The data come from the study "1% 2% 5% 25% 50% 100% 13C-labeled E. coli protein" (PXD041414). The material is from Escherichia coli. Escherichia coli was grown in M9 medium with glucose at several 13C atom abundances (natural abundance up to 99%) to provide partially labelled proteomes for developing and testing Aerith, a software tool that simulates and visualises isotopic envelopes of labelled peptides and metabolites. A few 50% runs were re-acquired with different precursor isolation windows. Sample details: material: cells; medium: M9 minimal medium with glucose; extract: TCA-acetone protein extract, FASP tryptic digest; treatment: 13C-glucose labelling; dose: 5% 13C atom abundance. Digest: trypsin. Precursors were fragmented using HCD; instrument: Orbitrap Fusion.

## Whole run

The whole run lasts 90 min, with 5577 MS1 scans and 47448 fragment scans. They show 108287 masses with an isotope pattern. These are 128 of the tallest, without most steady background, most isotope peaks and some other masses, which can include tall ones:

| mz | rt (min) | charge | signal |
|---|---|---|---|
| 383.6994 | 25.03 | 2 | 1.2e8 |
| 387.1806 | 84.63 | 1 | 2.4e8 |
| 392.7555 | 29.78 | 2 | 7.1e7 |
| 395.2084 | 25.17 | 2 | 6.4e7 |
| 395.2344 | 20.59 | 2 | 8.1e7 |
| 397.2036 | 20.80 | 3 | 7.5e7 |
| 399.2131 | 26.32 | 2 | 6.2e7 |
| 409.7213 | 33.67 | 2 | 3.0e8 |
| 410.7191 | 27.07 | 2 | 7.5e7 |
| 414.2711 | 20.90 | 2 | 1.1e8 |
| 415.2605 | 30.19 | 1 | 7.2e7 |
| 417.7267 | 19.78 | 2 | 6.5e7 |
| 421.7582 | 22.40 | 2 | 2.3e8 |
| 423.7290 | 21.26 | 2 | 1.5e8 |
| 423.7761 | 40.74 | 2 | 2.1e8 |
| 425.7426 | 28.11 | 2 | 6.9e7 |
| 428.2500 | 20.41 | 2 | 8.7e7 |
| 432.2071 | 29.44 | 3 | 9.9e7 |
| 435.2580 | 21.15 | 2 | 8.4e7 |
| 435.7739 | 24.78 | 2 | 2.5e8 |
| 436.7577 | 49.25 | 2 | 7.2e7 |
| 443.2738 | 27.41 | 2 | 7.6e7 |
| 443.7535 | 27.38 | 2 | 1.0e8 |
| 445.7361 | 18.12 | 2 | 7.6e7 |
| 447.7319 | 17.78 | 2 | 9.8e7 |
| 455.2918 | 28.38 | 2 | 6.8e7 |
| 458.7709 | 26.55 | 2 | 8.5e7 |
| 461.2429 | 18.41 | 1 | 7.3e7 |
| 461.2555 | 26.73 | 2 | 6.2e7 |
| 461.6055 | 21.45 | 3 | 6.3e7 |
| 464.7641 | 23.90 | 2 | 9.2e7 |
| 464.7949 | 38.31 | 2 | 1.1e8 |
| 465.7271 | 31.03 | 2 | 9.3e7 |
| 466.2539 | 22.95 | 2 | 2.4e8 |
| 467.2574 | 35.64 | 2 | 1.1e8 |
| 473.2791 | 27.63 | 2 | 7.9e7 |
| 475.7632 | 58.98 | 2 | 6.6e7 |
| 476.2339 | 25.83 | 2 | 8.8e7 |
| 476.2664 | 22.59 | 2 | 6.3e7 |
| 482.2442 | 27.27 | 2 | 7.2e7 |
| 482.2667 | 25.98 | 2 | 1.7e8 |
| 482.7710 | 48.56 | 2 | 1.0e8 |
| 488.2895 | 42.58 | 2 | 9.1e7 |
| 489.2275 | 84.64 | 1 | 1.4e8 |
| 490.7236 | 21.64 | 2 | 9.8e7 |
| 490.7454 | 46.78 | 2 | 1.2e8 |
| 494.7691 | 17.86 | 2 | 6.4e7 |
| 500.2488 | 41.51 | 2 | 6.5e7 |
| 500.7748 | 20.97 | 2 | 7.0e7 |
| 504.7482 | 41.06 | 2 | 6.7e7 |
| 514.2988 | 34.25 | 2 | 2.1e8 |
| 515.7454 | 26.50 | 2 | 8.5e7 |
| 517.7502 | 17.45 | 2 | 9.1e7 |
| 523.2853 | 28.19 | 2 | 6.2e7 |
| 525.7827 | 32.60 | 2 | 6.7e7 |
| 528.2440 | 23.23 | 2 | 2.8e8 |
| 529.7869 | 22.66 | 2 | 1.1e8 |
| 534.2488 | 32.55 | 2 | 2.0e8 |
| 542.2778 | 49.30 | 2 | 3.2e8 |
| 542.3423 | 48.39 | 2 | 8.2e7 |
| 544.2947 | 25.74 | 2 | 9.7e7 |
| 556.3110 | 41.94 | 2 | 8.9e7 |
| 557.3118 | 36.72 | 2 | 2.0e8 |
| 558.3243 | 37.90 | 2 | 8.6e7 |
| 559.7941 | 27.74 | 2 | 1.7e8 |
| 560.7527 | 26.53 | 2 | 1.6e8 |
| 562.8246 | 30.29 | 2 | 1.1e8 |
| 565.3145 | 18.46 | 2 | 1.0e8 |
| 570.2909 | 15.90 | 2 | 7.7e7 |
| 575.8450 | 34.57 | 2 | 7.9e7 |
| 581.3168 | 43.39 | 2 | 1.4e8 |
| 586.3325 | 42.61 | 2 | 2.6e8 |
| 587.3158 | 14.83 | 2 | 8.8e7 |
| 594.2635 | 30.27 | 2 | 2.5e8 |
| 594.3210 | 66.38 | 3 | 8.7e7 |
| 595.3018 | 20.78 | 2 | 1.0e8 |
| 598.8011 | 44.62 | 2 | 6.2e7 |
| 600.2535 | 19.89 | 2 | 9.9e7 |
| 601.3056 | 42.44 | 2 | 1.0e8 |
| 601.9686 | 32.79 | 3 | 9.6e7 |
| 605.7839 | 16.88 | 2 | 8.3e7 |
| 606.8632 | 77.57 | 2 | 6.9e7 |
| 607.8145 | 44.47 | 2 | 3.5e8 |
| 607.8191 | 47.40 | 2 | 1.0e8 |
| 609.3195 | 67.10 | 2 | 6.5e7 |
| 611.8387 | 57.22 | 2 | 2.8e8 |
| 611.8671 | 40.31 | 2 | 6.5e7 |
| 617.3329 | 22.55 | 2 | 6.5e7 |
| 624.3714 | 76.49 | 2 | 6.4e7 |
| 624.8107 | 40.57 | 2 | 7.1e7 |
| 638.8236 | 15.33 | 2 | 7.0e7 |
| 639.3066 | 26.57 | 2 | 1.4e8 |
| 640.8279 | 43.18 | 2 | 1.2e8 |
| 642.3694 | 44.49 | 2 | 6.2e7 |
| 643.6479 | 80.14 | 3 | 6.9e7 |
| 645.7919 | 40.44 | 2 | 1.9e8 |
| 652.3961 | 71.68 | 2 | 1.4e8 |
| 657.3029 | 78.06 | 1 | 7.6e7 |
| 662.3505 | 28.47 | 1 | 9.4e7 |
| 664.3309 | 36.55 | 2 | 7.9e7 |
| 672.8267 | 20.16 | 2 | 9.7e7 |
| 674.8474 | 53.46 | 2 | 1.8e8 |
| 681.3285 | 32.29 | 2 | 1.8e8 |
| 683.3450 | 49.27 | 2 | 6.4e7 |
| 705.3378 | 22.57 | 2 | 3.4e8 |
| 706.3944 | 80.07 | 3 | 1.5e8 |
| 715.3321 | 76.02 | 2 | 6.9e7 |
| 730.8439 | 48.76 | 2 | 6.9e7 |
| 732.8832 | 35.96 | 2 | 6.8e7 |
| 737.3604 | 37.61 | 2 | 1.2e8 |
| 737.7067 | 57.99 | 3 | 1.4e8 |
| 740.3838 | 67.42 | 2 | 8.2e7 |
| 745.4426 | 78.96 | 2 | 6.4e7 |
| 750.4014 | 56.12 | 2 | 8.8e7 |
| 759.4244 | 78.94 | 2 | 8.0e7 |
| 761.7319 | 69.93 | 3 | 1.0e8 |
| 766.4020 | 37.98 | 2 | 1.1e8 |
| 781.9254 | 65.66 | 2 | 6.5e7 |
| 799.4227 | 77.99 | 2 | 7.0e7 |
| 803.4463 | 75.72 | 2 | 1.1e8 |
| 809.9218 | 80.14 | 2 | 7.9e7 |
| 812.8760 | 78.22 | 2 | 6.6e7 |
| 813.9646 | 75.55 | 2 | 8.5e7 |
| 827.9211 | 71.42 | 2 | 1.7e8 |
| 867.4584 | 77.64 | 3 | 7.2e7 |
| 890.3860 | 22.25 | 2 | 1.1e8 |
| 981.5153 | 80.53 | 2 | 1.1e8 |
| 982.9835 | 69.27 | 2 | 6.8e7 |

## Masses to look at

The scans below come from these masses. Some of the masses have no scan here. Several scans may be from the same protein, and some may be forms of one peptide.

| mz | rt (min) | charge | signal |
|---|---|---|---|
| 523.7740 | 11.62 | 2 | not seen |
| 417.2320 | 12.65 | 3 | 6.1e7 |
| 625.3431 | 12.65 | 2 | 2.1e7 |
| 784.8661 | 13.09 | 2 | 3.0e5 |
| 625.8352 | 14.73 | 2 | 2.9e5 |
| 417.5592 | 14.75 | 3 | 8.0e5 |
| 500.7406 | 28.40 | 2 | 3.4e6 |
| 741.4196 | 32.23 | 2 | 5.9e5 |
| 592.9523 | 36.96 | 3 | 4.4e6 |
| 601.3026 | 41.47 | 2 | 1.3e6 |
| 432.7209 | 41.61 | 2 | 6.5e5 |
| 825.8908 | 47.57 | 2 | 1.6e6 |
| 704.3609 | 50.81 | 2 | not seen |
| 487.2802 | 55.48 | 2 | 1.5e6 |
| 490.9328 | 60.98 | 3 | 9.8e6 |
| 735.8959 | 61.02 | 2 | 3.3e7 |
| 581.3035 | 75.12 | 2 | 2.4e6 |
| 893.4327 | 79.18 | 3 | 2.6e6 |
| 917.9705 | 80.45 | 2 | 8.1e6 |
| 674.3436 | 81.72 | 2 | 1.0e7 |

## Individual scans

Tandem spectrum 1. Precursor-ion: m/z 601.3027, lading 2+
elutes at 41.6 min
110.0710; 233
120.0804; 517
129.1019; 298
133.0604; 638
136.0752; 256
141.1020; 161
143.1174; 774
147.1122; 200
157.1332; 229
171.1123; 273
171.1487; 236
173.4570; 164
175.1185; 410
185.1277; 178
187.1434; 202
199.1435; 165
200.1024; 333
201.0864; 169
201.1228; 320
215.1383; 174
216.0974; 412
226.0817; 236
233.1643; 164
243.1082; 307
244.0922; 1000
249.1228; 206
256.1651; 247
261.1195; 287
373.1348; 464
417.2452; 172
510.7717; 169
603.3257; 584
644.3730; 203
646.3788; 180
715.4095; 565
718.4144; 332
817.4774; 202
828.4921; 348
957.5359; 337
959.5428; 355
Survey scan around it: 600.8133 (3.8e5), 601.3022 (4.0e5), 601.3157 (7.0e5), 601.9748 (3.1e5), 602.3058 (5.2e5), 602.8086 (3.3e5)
Putative peptide: AALANMVQAAQN
Conf.: 65%
Lower-ranked matches: something else (35%)
Source protein: 5-methyltetrahydropteroyltriglutamate--homocysteine methyltransferase (metE, P25665), if the peptide is right
Explained peaks: [(133.0604, "y1"), (243.1082, "y2-H2O"), (244.0922, "y2-NH3"), (256.1651, "b3"), (261.1195, "y2")]

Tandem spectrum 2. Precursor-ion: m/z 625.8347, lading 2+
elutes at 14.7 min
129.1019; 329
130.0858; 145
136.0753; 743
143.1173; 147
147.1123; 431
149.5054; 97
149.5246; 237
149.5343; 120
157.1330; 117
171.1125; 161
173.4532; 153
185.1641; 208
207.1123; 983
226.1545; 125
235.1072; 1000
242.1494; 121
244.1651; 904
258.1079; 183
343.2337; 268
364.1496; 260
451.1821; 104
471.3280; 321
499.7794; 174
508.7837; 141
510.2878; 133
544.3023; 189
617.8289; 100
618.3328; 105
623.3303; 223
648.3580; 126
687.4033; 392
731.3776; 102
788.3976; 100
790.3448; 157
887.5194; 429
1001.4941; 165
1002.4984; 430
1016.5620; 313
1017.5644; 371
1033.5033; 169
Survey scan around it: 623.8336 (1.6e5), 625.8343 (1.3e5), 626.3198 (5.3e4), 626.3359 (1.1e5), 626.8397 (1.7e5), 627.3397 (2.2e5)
Putative peptide: YAQ[Deamidated]SLTDKPVK
Conf.: 98%
Source protein: 5-methyltetrahydropteroyltriglutamate--homocysteine methyltransferase (metE, P25665)
Explained peaks: [(129.1019, "y1-H2O"), (130.0858, "y1-NH3"), (136.0753, "immonium Y"), (147.1123, "y1"), (207.1123, "a2"), (226.1545, "internal KP"), (235.1072, "b2"), (343.2337, "y3"), (364.1496, "b3"), (451.1821, "b4"), (471.3280, "y4"), (499.7794, "y9-H2O 2+"), (508.7837, "y9 2+"), (544.3023, "y10 2+"), (687.4033, "y6"), (887.5194, "y8"), (1016.5620, "y9"), (1017.5644, "y9 iso1")]

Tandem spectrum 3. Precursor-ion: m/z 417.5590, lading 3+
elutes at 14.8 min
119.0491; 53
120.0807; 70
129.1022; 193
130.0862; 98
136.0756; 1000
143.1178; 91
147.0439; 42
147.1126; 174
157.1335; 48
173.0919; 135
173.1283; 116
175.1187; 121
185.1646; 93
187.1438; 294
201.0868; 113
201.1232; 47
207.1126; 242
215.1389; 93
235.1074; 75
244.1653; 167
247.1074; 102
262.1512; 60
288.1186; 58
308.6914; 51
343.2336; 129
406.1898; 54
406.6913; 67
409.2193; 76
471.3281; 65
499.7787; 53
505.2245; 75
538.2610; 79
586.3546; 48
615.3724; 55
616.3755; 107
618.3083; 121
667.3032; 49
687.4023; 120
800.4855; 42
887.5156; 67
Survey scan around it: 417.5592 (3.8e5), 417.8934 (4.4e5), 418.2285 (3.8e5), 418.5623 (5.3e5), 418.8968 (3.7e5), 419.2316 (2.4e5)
The same neutral mass as scan 2, in a different charge state and at about the same time. Shared peaks include scan 2's b2, y1, y3, y4, y6 and y8.
Putative peptide: YAQ[Deamidated]SLTDKPVK
Conf.: 98%
Source protein: 5-methyltetrahydropteroyltriglutamate--homocysteine methyltransferase (metE, P25665)
Explained peaks: [(129.1022, "y1-H2O"), (130.0862, "y1-NH3"), (136.0756, "immonium Y"), (147.1126, "y1"), (173.0919, "internal AQ[Deamidated]-CO"), (173.1283, "internal SL-CO"), (187.1438, "internal LT-CO"), (201.0868, "internal AQ[Deamidated]"), (201.1232, "internal SL"), (207.1126, "a2"), (215.1389, "internal LT"), (235.1074, "b2"), (288.1186, "internal AQ[Deamidated]S"), (343.2336, "y3"), (471.3281, "y4"), (499.7787, "y9-H2O 2+"), (586.3546, "y5"), (687.4023, "y6"), (800.4855, "y7"), (887.5156, "y8")]

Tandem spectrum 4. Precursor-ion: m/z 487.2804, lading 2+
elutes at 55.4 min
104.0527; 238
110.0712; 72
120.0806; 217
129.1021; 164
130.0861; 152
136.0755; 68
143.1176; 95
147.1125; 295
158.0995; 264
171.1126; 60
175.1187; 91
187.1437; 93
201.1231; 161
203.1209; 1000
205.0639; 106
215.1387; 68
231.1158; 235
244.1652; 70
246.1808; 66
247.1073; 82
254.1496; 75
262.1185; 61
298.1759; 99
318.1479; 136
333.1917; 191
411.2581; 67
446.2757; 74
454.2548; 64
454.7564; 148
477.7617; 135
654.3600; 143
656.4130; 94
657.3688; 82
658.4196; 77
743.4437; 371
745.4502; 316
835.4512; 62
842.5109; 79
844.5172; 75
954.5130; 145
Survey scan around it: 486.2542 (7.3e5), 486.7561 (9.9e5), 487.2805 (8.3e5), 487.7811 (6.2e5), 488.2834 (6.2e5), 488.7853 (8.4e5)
Putative peptide: MVSPLLWK
Conf.: 99%
Source protein: DNA topoisomerase 1 (topA, P06612)
Explained peaks: [(104.0527, "immonium M"), (129.1021, "y1-H2O"), (130.0861, "y1-NH3"), (147.1125, "y1"), (203.1209, "a2"), (231.1158, "b2"), (298.1759, "internal SPL"), (318.1479, "b3"), (333.1917, "y2"), (411.2581, "internal SPLL"), (446.2757, "y3"), (656.4130, "y5"), (743.4437, "y6"), (842.5109, "y7")]

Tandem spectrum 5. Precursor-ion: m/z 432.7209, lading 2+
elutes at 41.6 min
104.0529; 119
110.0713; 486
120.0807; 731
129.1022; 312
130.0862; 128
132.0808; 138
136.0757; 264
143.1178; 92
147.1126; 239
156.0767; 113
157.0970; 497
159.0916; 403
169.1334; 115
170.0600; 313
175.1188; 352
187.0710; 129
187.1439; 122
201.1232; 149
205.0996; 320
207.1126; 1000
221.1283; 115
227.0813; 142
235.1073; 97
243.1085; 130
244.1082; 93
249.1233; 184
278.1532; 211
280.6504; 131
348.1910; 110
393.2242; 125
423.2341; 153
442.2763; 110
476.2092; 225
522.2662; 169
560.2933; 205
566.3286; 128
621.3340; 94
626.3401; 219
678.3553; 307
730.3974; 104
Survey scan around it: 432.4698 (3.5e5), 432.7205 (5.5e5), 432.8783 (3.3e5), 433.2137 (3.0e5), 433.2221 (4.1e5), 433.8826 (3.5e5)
Putative peptide: WGVEAFR
Conf.: 99%
Source protein: 5-methyltetrahydropteroyltriglutamate--homocysteine methyltransferase (metE, P25665)
Explained peaks: [(120.0807, "immonium F"), (159.0916, "immonium W"), (175.1188, "y1"), (244.1082, "b2"), (393.2242, "y3"), (522.2662, "y4"), (621.3340, "y5"), (678.3553, "y6")]

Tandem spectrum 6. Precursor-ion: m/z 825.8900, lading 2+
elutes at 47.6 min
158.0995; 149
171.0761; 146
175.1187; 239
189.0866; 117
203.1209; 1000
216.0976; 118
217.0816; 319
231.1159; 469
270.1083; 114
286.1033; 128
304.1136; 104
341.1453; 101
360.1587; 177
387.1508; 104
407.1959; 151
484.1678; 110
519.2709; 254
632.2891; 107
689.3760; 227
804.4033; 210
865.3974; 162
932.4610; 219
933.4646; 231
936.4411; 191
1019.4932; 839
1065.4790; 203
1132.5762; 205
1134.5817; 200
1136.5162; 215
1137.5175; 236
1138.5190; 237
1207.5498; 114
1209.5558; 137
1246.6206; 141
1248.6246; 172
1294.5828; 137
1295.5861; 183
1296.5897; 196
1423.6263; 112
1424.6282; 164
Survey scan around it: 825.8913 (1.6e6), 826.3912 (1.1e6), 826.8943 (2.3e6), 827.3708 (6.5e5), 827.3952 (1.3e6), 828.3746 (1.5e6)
Putative peptide: TDSTNLSQDAVNMVR
Conf.: 99%
Source protein: DNA topoisomerase 1 (topA, P06612)
Explained peaks: [(175.1187, "y1"), (189.0866, "a2"), (217.0816, "b2"), (286.1033, "b3-H2O"), (304.1136, "b3"), (387.1508, "b4-H2O"), (519.2709, "y4"), (632.2891, "b6"), (689.3760, "y6"), (804.4033, "y7"), (932.4610, "y8"), (933.4646, "y8 iso1"), (1019.4932, "y9"), (1132.5762, "y10"), (1246.6206, "y11")]

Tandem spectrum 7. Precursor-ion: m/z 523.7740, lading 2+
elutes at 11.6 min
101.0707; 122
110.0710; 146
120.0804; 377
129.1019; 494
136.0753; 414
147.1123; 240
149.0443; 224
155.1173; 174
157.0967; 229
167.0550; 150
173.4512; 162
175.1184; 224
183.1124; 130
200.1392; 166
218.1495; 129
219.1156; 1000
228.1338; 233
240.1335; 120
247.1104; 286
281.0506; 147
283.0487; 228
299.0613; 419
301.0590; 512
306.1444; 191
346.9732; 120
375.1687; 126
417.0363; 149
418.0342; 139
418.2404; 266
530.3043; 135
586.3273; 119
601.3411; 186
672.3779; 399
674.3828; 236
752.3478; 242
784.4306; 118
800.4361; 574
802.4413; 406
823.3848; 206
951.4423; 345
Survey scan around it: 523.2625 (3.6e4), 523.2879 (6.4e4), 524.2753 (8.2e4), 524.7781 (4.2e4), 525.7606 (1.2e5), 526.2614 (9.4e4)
Putative peptide: M[Oxidation]VQAAQNLR
Conf.: 99%
Source protein: 5-methyltetrahydropteroyltriglutamate--homocysteine methyltransferase (metE, P25665)
Explained peaks: [(101.0707, "immonium Q"), (175.1184, "y1"), (183.1124, "b2-CH4SO"), (219.1156, "a2"), (247.1104, "b2"), (375.1687, "b3"), (530.3043, "y4"), (601.3411, "y5"), (672.3779, "y6"), (800.4361, "y7")]

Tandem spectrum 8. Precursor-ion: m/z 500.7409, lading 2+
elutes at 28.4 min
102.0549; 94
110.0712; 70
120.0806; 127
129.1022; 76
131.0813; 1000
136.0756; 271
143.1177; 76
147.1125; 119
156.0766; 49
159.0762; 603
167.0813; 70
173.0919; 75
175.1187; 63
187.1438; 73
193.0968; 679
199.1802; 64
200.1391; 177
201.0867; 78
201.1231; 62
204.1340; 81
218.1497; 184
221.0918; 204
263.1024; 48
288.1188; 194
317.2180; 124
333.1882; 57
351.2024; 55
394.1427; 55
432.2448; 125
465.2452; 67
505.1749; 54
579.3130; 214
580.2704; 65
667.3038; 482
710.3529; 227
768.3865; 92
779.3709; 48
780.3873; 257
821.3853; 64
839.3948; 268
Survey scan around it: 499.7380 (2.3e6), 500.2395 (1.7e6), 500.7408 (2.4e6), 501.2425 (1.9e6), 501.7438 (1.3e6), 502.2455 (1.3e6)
Putative peptide: GYISDNFGK
Conf.: 99%
Source protein: DNA topoisomerase 1 (topA, P06612)
Explained peaks: [(120.0806, "immonium F"), (129.1022, "y1-H2O"), (136.0756, "immonium Y"), (147.1125, "y1"), (193.0968, "a2"), (204.1340, "y2"), (221.0918, "b2"), (351.2024, "y3"), (465.2452, "y4"), (580.2704, "y5"), (667.3038, "y6"), (780.3873, "y7")]

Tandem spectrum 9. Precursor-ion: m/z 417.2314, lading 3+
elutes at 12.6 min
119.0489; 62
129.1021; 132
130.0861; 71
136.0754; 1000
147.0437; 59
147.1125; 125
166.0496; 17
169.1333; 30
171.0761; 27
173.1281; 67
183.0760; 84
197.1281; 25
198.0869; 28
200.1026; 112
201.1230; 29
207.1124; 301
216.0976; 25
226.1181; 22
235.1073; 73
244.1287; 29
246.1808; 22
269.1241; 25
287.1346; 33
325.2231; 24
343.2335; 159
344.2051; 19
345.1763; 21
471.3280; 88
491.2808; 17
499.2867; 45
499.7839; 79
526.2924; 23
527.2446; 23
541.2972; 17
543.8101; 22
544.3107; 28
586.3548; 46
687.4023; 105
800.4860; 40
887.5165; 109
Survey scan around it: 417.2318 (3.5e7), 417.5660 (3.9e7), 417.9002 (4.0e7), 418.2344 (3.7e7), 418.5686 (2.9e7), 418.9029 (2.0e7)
Against scan 2, this peptide measures about 0.98 Da lighter. Shared peaks include scan 2's b2, y1, y3, y4, y6 and y8. Shifted by that mass, divided by the ion's charge: that scan's y10 2+ to 543.8101.
Putative peptide: YAQSLTDKPVK
Conf.: 99%
Source protein: 5-methyltetrahydropteroyltriglutamate--homocysteine methyltransferase (metE, P25665)
Explained peaks: [(129.1021, "y1-H2O"), (130.0861, "y1-NH3"), (136.0754, "immonium Y"), (147.1125, "y1"), (169.1333, "internal PV-CO"), (173.1281, "internal SL-CO"), (197.1281, "internal PV"), (198.0869, "internal QS-H2O"), (200.1026, "internal AQ"), (201.1230, "internal SL"), (207.1124, "a2"), (216.0976, "internal QS"), (235.1073, "b2"), (244.1287, "internal DK"), (246.1808, "y2"), (269.1241, "internal AQS-H2O"), (287.1346, "internal AQS"), (325.2231, "y3-H2O"), (343.2335, "y3"), (344.2051, "y6 2+"), (345.1763, "internal TDK"), (471.3280, "y4"), (499.2867, "y9-H2O 2+"), (499.7839, "y9-NH3 2+"), (543.8101, "y10 2+"), (544.3107, "y10 2+ iso1"), (586.3548, "y5"), (687.4023, "y6"), (800.4860, "y7"), (887.5165, "y8")]

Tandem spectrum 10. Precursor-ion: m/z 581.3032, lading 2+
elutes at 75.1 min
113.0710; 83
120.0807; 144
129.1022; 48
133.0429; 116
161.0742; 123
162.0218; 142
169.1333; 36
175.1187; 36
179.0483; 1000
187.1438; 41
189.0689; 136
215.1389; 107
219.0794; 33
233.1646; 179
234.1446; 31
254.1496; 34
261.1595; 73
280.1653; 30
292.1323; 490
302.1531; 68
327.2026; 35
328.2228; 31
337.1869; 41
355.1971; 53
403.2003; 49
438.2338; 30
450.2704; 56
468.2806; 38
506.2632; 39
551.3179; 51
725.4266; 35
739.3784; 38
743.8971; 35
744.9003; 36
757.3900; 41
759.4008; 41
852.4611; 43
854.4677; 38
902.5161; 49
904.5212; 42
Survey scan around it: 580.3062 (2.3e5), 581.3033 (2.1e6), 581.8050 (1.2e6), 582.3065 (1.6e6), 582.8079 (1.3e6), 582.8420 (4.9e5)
Putative peptide: GMLTGPVTILC[Carbamidomethyl]
Conf.: 99%
Source protein: 5-methyltetrahydropteroyltriglutamate--homocysteine methyltransferase (metE, P25665)
Explained peaks: [(133.0429, "immonium C(cam)"), (161.0742, "a2"), (179.0483, "y1"), (187.1438, "internal LT-CO"), (189.0689, "b2"), (215.1389, "internal LT"), (254.1496, "internal GPV"), (292.1323, "y2"), (302.1531, "b3"), (328.2228, "internal TIL"), (355.1971, "internal TGPV"), (403.2003, "b4"), (506.2632, "y4"), (739.3784, "b8-H2O"), (757.3900, "b8"), (759.4008, "y7"), (852.4611, "b9-H2O")]

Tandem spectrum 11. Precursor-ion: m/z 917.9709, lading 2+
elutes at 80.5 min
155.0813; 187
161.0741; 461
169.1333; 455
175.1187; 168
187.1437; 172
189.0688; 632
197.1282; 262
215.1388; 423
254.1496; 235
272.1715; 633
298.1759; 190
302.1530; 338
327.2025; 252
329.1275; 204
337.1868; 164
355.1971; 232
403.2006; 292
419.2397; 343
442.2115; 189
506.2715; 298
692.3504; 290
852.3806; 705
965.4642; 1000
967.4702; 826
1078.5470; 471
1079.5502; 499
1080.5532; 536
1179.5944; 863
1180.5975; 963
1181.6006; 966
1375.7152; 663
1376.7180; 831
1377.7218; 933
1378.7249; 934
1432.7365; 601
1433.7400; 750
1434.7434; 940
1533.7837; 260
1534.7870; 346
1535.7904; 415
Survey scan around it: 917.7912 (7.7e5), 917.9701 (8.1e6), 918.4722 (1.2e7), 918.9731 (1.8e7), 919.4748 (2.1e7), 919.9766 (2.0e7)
Compared with scan 10, the neutral mass is about 673.34 Da heavier. Recurring here: that scan's b2, b3 and b4. Shifted by that mass: scan 10's y1 to 852.3806 (y6 here), y2 to 965.4642 (y7 here), y4 to 1179.5944 (y9 here), y7 to 1432.7365 (y12 here).
Putative peptide: GMLTGPVTILC[Carbamidomethyl]WSFPR
Conf.: 99%
Source protein: 5-methyltetrahydropteroyltriglutamate--homocysteine methyltransferase (metE, P25665)
Explained peaks: [(155.0813, "internal GP"), (161.0741, "a2"), (169.1333, "internal PV-CO"), (175.1187, "y1"), (187.1437, "internal LT-CO"), (189.0688, "b2"), (197.1282, "internal PV"), (215.1388, "internal LT"), (254.1496, "internal GPV"), (272.1715, "y2"), (298.1759, "internal PVT"), (302.1530, "b3"), (355.1971, "internal TGPV"), (403.2006, "b4"), (419.2397, "y3"), (442.2115, "b5-H2O"), (506.2715, "y4"), (692.3504, "y5"), (852.3806, "y6"), (965.4642, "y7"), (1078.5470, "y8"), (1079.5502, "y8 iso1"), (1080.5532, "y8 iso2"), (1179.5944, "y9"), (1180.5975, "y9 iso1"), (1181.6006, "y9 iso2"), (1375.7152, "y11"), (1376.7180, "y11 iso1"), (1377.7218, "y11 iso2"), (1378.7249, "y11 iso3"), (1432.7365, "y12"), (1433.7400, "y12 iso1"), (1434.7434, "y12 iso2"), (1533.7837, "y13"), (1534.7870, "y13 iso1"), (1535.7904, "y13 iso2")]

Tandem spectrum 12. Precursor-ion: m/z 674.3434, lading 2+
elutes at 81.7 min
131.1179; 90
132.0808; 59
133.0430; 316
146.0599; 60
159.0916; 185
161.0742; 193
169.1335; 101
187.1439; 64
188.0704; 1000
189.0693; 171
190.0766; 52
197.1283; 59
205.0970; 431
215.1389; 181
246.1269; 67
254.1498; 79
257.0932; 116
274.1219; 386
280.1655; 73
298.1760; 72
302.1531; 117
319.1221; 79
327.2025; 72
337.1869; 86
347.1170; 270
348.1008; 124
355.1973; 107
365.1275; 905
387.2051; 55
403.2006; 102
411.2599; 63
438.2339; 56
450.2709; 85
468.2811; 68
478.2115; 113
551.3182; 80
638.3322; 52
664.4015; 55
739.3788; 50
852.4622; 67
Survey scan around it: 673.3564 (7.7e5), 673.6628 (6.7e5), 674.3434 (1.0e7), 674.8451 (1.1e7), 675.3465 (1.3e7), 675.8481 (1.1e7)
Compared with scan 10, the neutral mass is about 186.08 Da heavier. Recurring here: that scan's b2, b3 and b4. Shifted by that mass: scan 10's y1 to 365.1275 (y2 here), y2 to 478.2115 (y3 here).
Putative peptide: GMLTGPVTILC[Carbamidomethyl]W
Conf.: 99%
Source protein: 5-methyltetrahydropteroyltriglutamate--homocysteine methyltransferase (metE, P25665)
Explained peaks: [(133.0430, "immonium C(cam)"), (159.0916, "immonium W"), (161.0742, "a2"), (189.0693, "b2"), (205.0970, "y1"), (254.1498, "internal GPV"), (280.1655, "internal PVT-H2O"), (298.1760, "internal PVT"), (302.1531, "b3"), (347.1170, "y2-H2O"), (355.1973, "internal TGPV"), (365.1275, "y2"), (387.2051, "internal ILC[Carbamidomethyl]"), (403.2006, "b4"), (411.2599, "internal PVTI"), (478.2115, "y3"), (638.3322, "b7-H2O"), (739.3788, "b8-H2O"), (852.4622, "b9-H2O")]

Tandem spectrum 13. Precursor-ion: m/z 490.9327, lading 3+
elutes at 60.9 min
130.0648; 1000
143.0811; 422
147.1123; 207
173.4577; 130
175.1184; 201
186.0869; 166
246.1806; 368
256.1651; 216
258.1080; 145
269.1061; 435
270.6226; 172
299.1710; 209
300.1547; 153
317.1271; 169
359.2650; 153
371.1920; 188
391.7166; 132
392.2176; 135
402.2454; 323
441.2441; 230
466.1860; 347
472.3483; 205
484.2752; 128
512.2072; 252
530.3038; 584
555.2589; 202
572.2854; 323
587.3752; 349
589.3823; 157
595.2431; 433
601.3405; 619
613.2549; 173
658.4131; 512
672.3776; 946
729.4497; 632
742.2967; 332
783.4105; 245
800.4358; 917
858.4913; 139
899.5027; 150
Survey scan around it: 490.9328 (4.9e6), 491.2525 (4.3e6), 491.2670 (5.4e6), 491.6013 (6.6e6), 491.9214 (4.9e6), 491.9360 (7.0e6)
Compared with scan 7, the neutral mass is about 424.24 Da heavier. Recurring here: scan 7's y1, y4, y5, y6 and y7.
Putative peptide: AALANMVQAAQNLR
Conf.: 99%
Source protein: 5-methyltetrahydropteroyltriglutamate--homocysteine methyltransferase (metE, P25665)
Explained peaks: [(143.0811, "b2"), (175.1184, "y1"), (186.0869, "internal AN"), (256.1651, "b3"), (299.1710, "internal LAN"), (317.1271, "internal ANM"), (402.2454, "y3"), (441.2441, "b5"), (530.3038, "y4"), (555.2589, "b6-NH3"), (572.2854, "b6"), (601.3405, "y5"), (672.3776, "y6"), (783.4105, "y7-NH3"), (800.4358, "y7"), (899.5027, "y8")]
Probably co-isolated: HMGWTEAADLIVK [z=3] - y1 147.1123, y2 246.1806, b2 269.1061, y3 359.2650, y4 472.3483, b4 512.2072, y5 587.3752, b5 613.2549, y6 658.4131, y7 729.4497, b6 742.2967, y8 858.4913

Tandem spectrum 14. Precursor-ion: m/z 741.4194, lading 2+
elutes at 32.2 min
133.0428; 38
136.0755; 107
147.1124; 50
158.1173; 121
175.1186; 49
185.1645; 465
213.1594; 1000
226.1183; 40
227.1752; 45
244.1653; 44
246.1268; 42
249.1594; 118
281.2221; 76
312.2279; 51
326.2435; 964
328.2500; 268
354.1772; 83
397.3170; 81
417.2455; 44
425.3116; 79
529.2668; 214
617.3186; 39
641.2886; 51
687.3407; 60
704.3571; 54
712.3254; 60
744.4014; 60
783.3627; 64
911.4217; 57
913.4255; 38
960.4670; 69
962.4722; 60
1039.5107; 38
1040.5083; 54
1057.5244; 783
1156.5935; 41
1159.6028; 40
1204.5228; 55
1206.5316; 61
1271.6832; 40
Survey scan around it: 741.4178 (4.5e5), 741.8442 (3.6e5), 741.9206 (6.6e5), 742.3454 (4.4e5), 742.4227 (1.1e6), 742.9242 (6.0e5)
Putative peptide: VILVPGAQSAEAAQK
Conf.: 99%
Source protein: Uncharacterized zinc-type alcohol dehydrogenase-like protein YbdR (ybdR, P77316)
Explained peaks: [(147.1124, "y1"), (185.1645, "a2"), (213.1594, "b2"), (226.1183, "internal PGA"), (227.1752, "internal IL"), (326.2435, "b3"), (354.1772, "internal PGAQ"), (397.3170, "a4"), (417.2455, "y4"), (425.3116, "b4"), (529.2668, "y11 2+"), (617.3186, "y6"), (704.3571, "y7"), (960.4670, "y10"), (1039.5107, "y11-H2O"), (1040.5083, "y11-NH3"), (1057.5244, "y11"), (1156.5935, "y12")]

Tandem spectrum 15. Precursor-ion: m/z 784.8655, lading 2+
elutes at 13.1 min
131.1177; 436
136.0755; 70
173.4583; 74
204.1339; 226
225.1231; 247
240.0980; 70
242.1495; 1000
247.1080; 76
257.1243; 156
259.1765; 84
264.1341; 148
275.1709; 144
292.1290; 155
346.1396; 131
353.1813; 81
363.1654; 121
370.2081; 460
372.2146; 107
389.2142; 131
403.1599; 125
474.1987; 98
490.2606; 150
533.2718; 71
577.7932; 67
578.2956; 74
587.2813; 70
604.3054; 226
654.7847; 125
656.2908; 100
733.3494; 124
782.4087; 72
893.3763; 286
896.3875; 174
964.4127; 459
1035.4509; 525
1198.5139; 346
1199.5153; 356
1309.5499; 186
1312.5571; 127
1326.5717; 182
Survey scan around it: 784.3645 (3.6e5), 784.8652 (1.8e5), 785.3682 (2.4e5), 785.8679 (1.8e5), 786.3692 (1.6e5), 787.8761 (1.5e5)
Putative peptide: LQQYAAC[Carbamidomethyl]ENTNAGK at M+1
Conf.: 99%
Source protein: Uncharacterized zinc-type alcohol dehydrogenase-like protein YbdR (ybdR, P77316)
Explained peaks: [(136.0755, "immonium Y"), (204.1339, "y2"), (225.1231, "b2-NH3"), (242.1495, "b2"), (257.1243, "internal QQ"), (264.1341, "internal QY-CO"), (275.1709, "y3"), (292.1290, "internal QY"), (353.1813, "b3-NH3"), (363.1654, "internal QYA"), (370.2081, "b3"), (389.2142, "y4"), (474.1987, "y9-NH3 2+"), (490.2606, "y5"), (533.2718, "b4"), (587.2813, "b5-NH3"), (604.3054, "b5"), (654.7847, "y12-H2O 2+"), (733.3494, "y7"), (893.3763, "y8"), (964.4127, "b8"), (1035.4509, "y10"), (1198.5139, "y11"), (1199.5153, "y11 iso1"), (1309.5499, "y12-NH3"), (1326.5717, "y12")]

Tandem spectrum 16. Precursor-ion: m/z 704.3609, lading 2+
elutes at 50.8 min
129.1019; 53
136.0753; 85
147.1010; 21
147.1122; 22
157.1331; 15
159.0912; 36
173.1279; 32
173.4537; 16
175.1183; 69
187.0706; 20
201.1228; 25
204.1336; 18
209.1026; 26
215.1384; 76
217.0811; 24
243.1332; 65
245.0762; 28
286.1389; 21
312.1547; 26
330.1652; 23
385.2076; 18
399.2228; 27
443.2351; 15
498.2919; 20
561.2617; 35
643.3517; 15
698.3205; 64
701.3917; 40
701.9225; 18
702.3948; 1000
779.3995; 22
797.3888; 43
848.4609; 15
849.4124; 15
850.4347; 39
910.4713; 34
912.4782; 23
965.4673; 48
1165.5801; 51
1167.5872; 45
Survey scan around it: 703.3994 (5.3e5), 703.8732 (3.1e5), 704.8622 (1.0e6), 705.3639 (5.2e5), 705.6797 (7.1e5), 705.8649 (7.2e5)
Putative peptide: LESLDAEQSFIR
Conf.: 99%
Source protein: Transcriptional regulatory protein BaeR (baeR, P69228)
Explained peaks: [(175.1183, "y1"), (215.1384, "a2"), (243.1332, "b2"), (312.1547, "b3-H2O"), (330.1652, "b3"), (779.3995, "y6"), (850.4347, "y7"), (965.4673, "y8"), (1165.5801, "y10")]
Probably co-isolated: LGLDVLVHGEAER [z=2] - b4 399.2228, b5 498.2919, y5 561.2617, y6 698.3205, y7 797.3888, y8 910.4713

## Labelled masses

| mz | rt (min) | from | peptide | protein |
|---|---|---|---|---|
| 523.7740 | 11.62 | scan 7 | M[Oxidation]VQAAQNLR | metE |
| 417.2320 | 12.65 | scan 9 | YAQSLTDKPVK | metE |
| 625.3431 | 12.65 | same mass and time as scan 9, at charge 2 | YAQSLTDKPVK | metE |
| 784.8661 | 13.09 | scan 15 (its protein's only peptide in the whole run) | LQQYAAC[Carbamidomethyl]ENTNAGK at M+1 | ybdR (rests on one peptide) |
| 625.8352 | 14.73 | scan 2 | YAQ[Deamidated]SLTDKPVK | metE |
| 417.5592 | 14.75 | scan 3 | YAQ[Deamidated]SLTDKPVK | metE |
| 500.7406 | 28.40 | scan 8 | GYISDNFGK | topA |
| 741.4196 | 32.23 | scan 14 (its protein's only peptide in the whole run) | VILVPGAQSAEAAQK | ybdR (rests on one peptide) |
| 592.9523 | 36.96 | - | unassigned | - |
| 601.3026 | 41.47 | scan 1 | AALANMVQAAQN (uncertain) | metE, if the peptide is right |
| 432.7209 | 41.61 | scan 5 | WGVEAFR | metE |
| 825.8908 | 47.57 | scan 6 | TDSTNLSQDAVNMVR | topA |
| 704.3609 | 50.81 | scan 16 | LESLDAEQSFIR | baeR |
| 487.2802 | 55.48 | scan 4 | MVSPLLWK | topA |
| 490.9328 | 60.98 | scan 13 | AALANMVQAAQNLR | metE |
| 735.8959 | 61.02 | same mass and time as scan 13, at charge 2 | AALANMVQAAQNLR | metE |
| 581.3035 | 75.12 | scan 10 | GMLTGPVTILC[Carbamidomethyl] | metE |
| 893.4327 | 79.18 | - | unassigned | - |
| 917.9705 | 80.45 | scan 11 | GMLTGPVTILC[Carbamidomethyl]WSFPR | metE |
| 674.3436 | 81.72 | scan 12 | GMLTGPVTILC[Carbamidomethyl]W | metE |

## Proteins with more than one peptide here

- Scans 2, 3, 5, 7, 9, 10, 11, 12 and 13: 7 peptides of 5-methyltetrahydropteroyltriglutamate--homocysteine methyltransferase (metE, P25665). These scans cover residues 539-565, 620-626 and 738-751 of its 753 residues. Scan 1 may belong here too.
- Scans 4, 6 and 8: 3 peptides of DNA topoisomerase 1 (topA, P06612). These scans cover residues 178-185 and 322-345 of its 865 residues.
- Scans 14 and 15: 2 peptides of Uncharacterized zinc-type alcohol dehydrogenase-like protein YbdR (ybdR, P77316). These scans cover residues 98-111 and 384-398 of its 412 residues.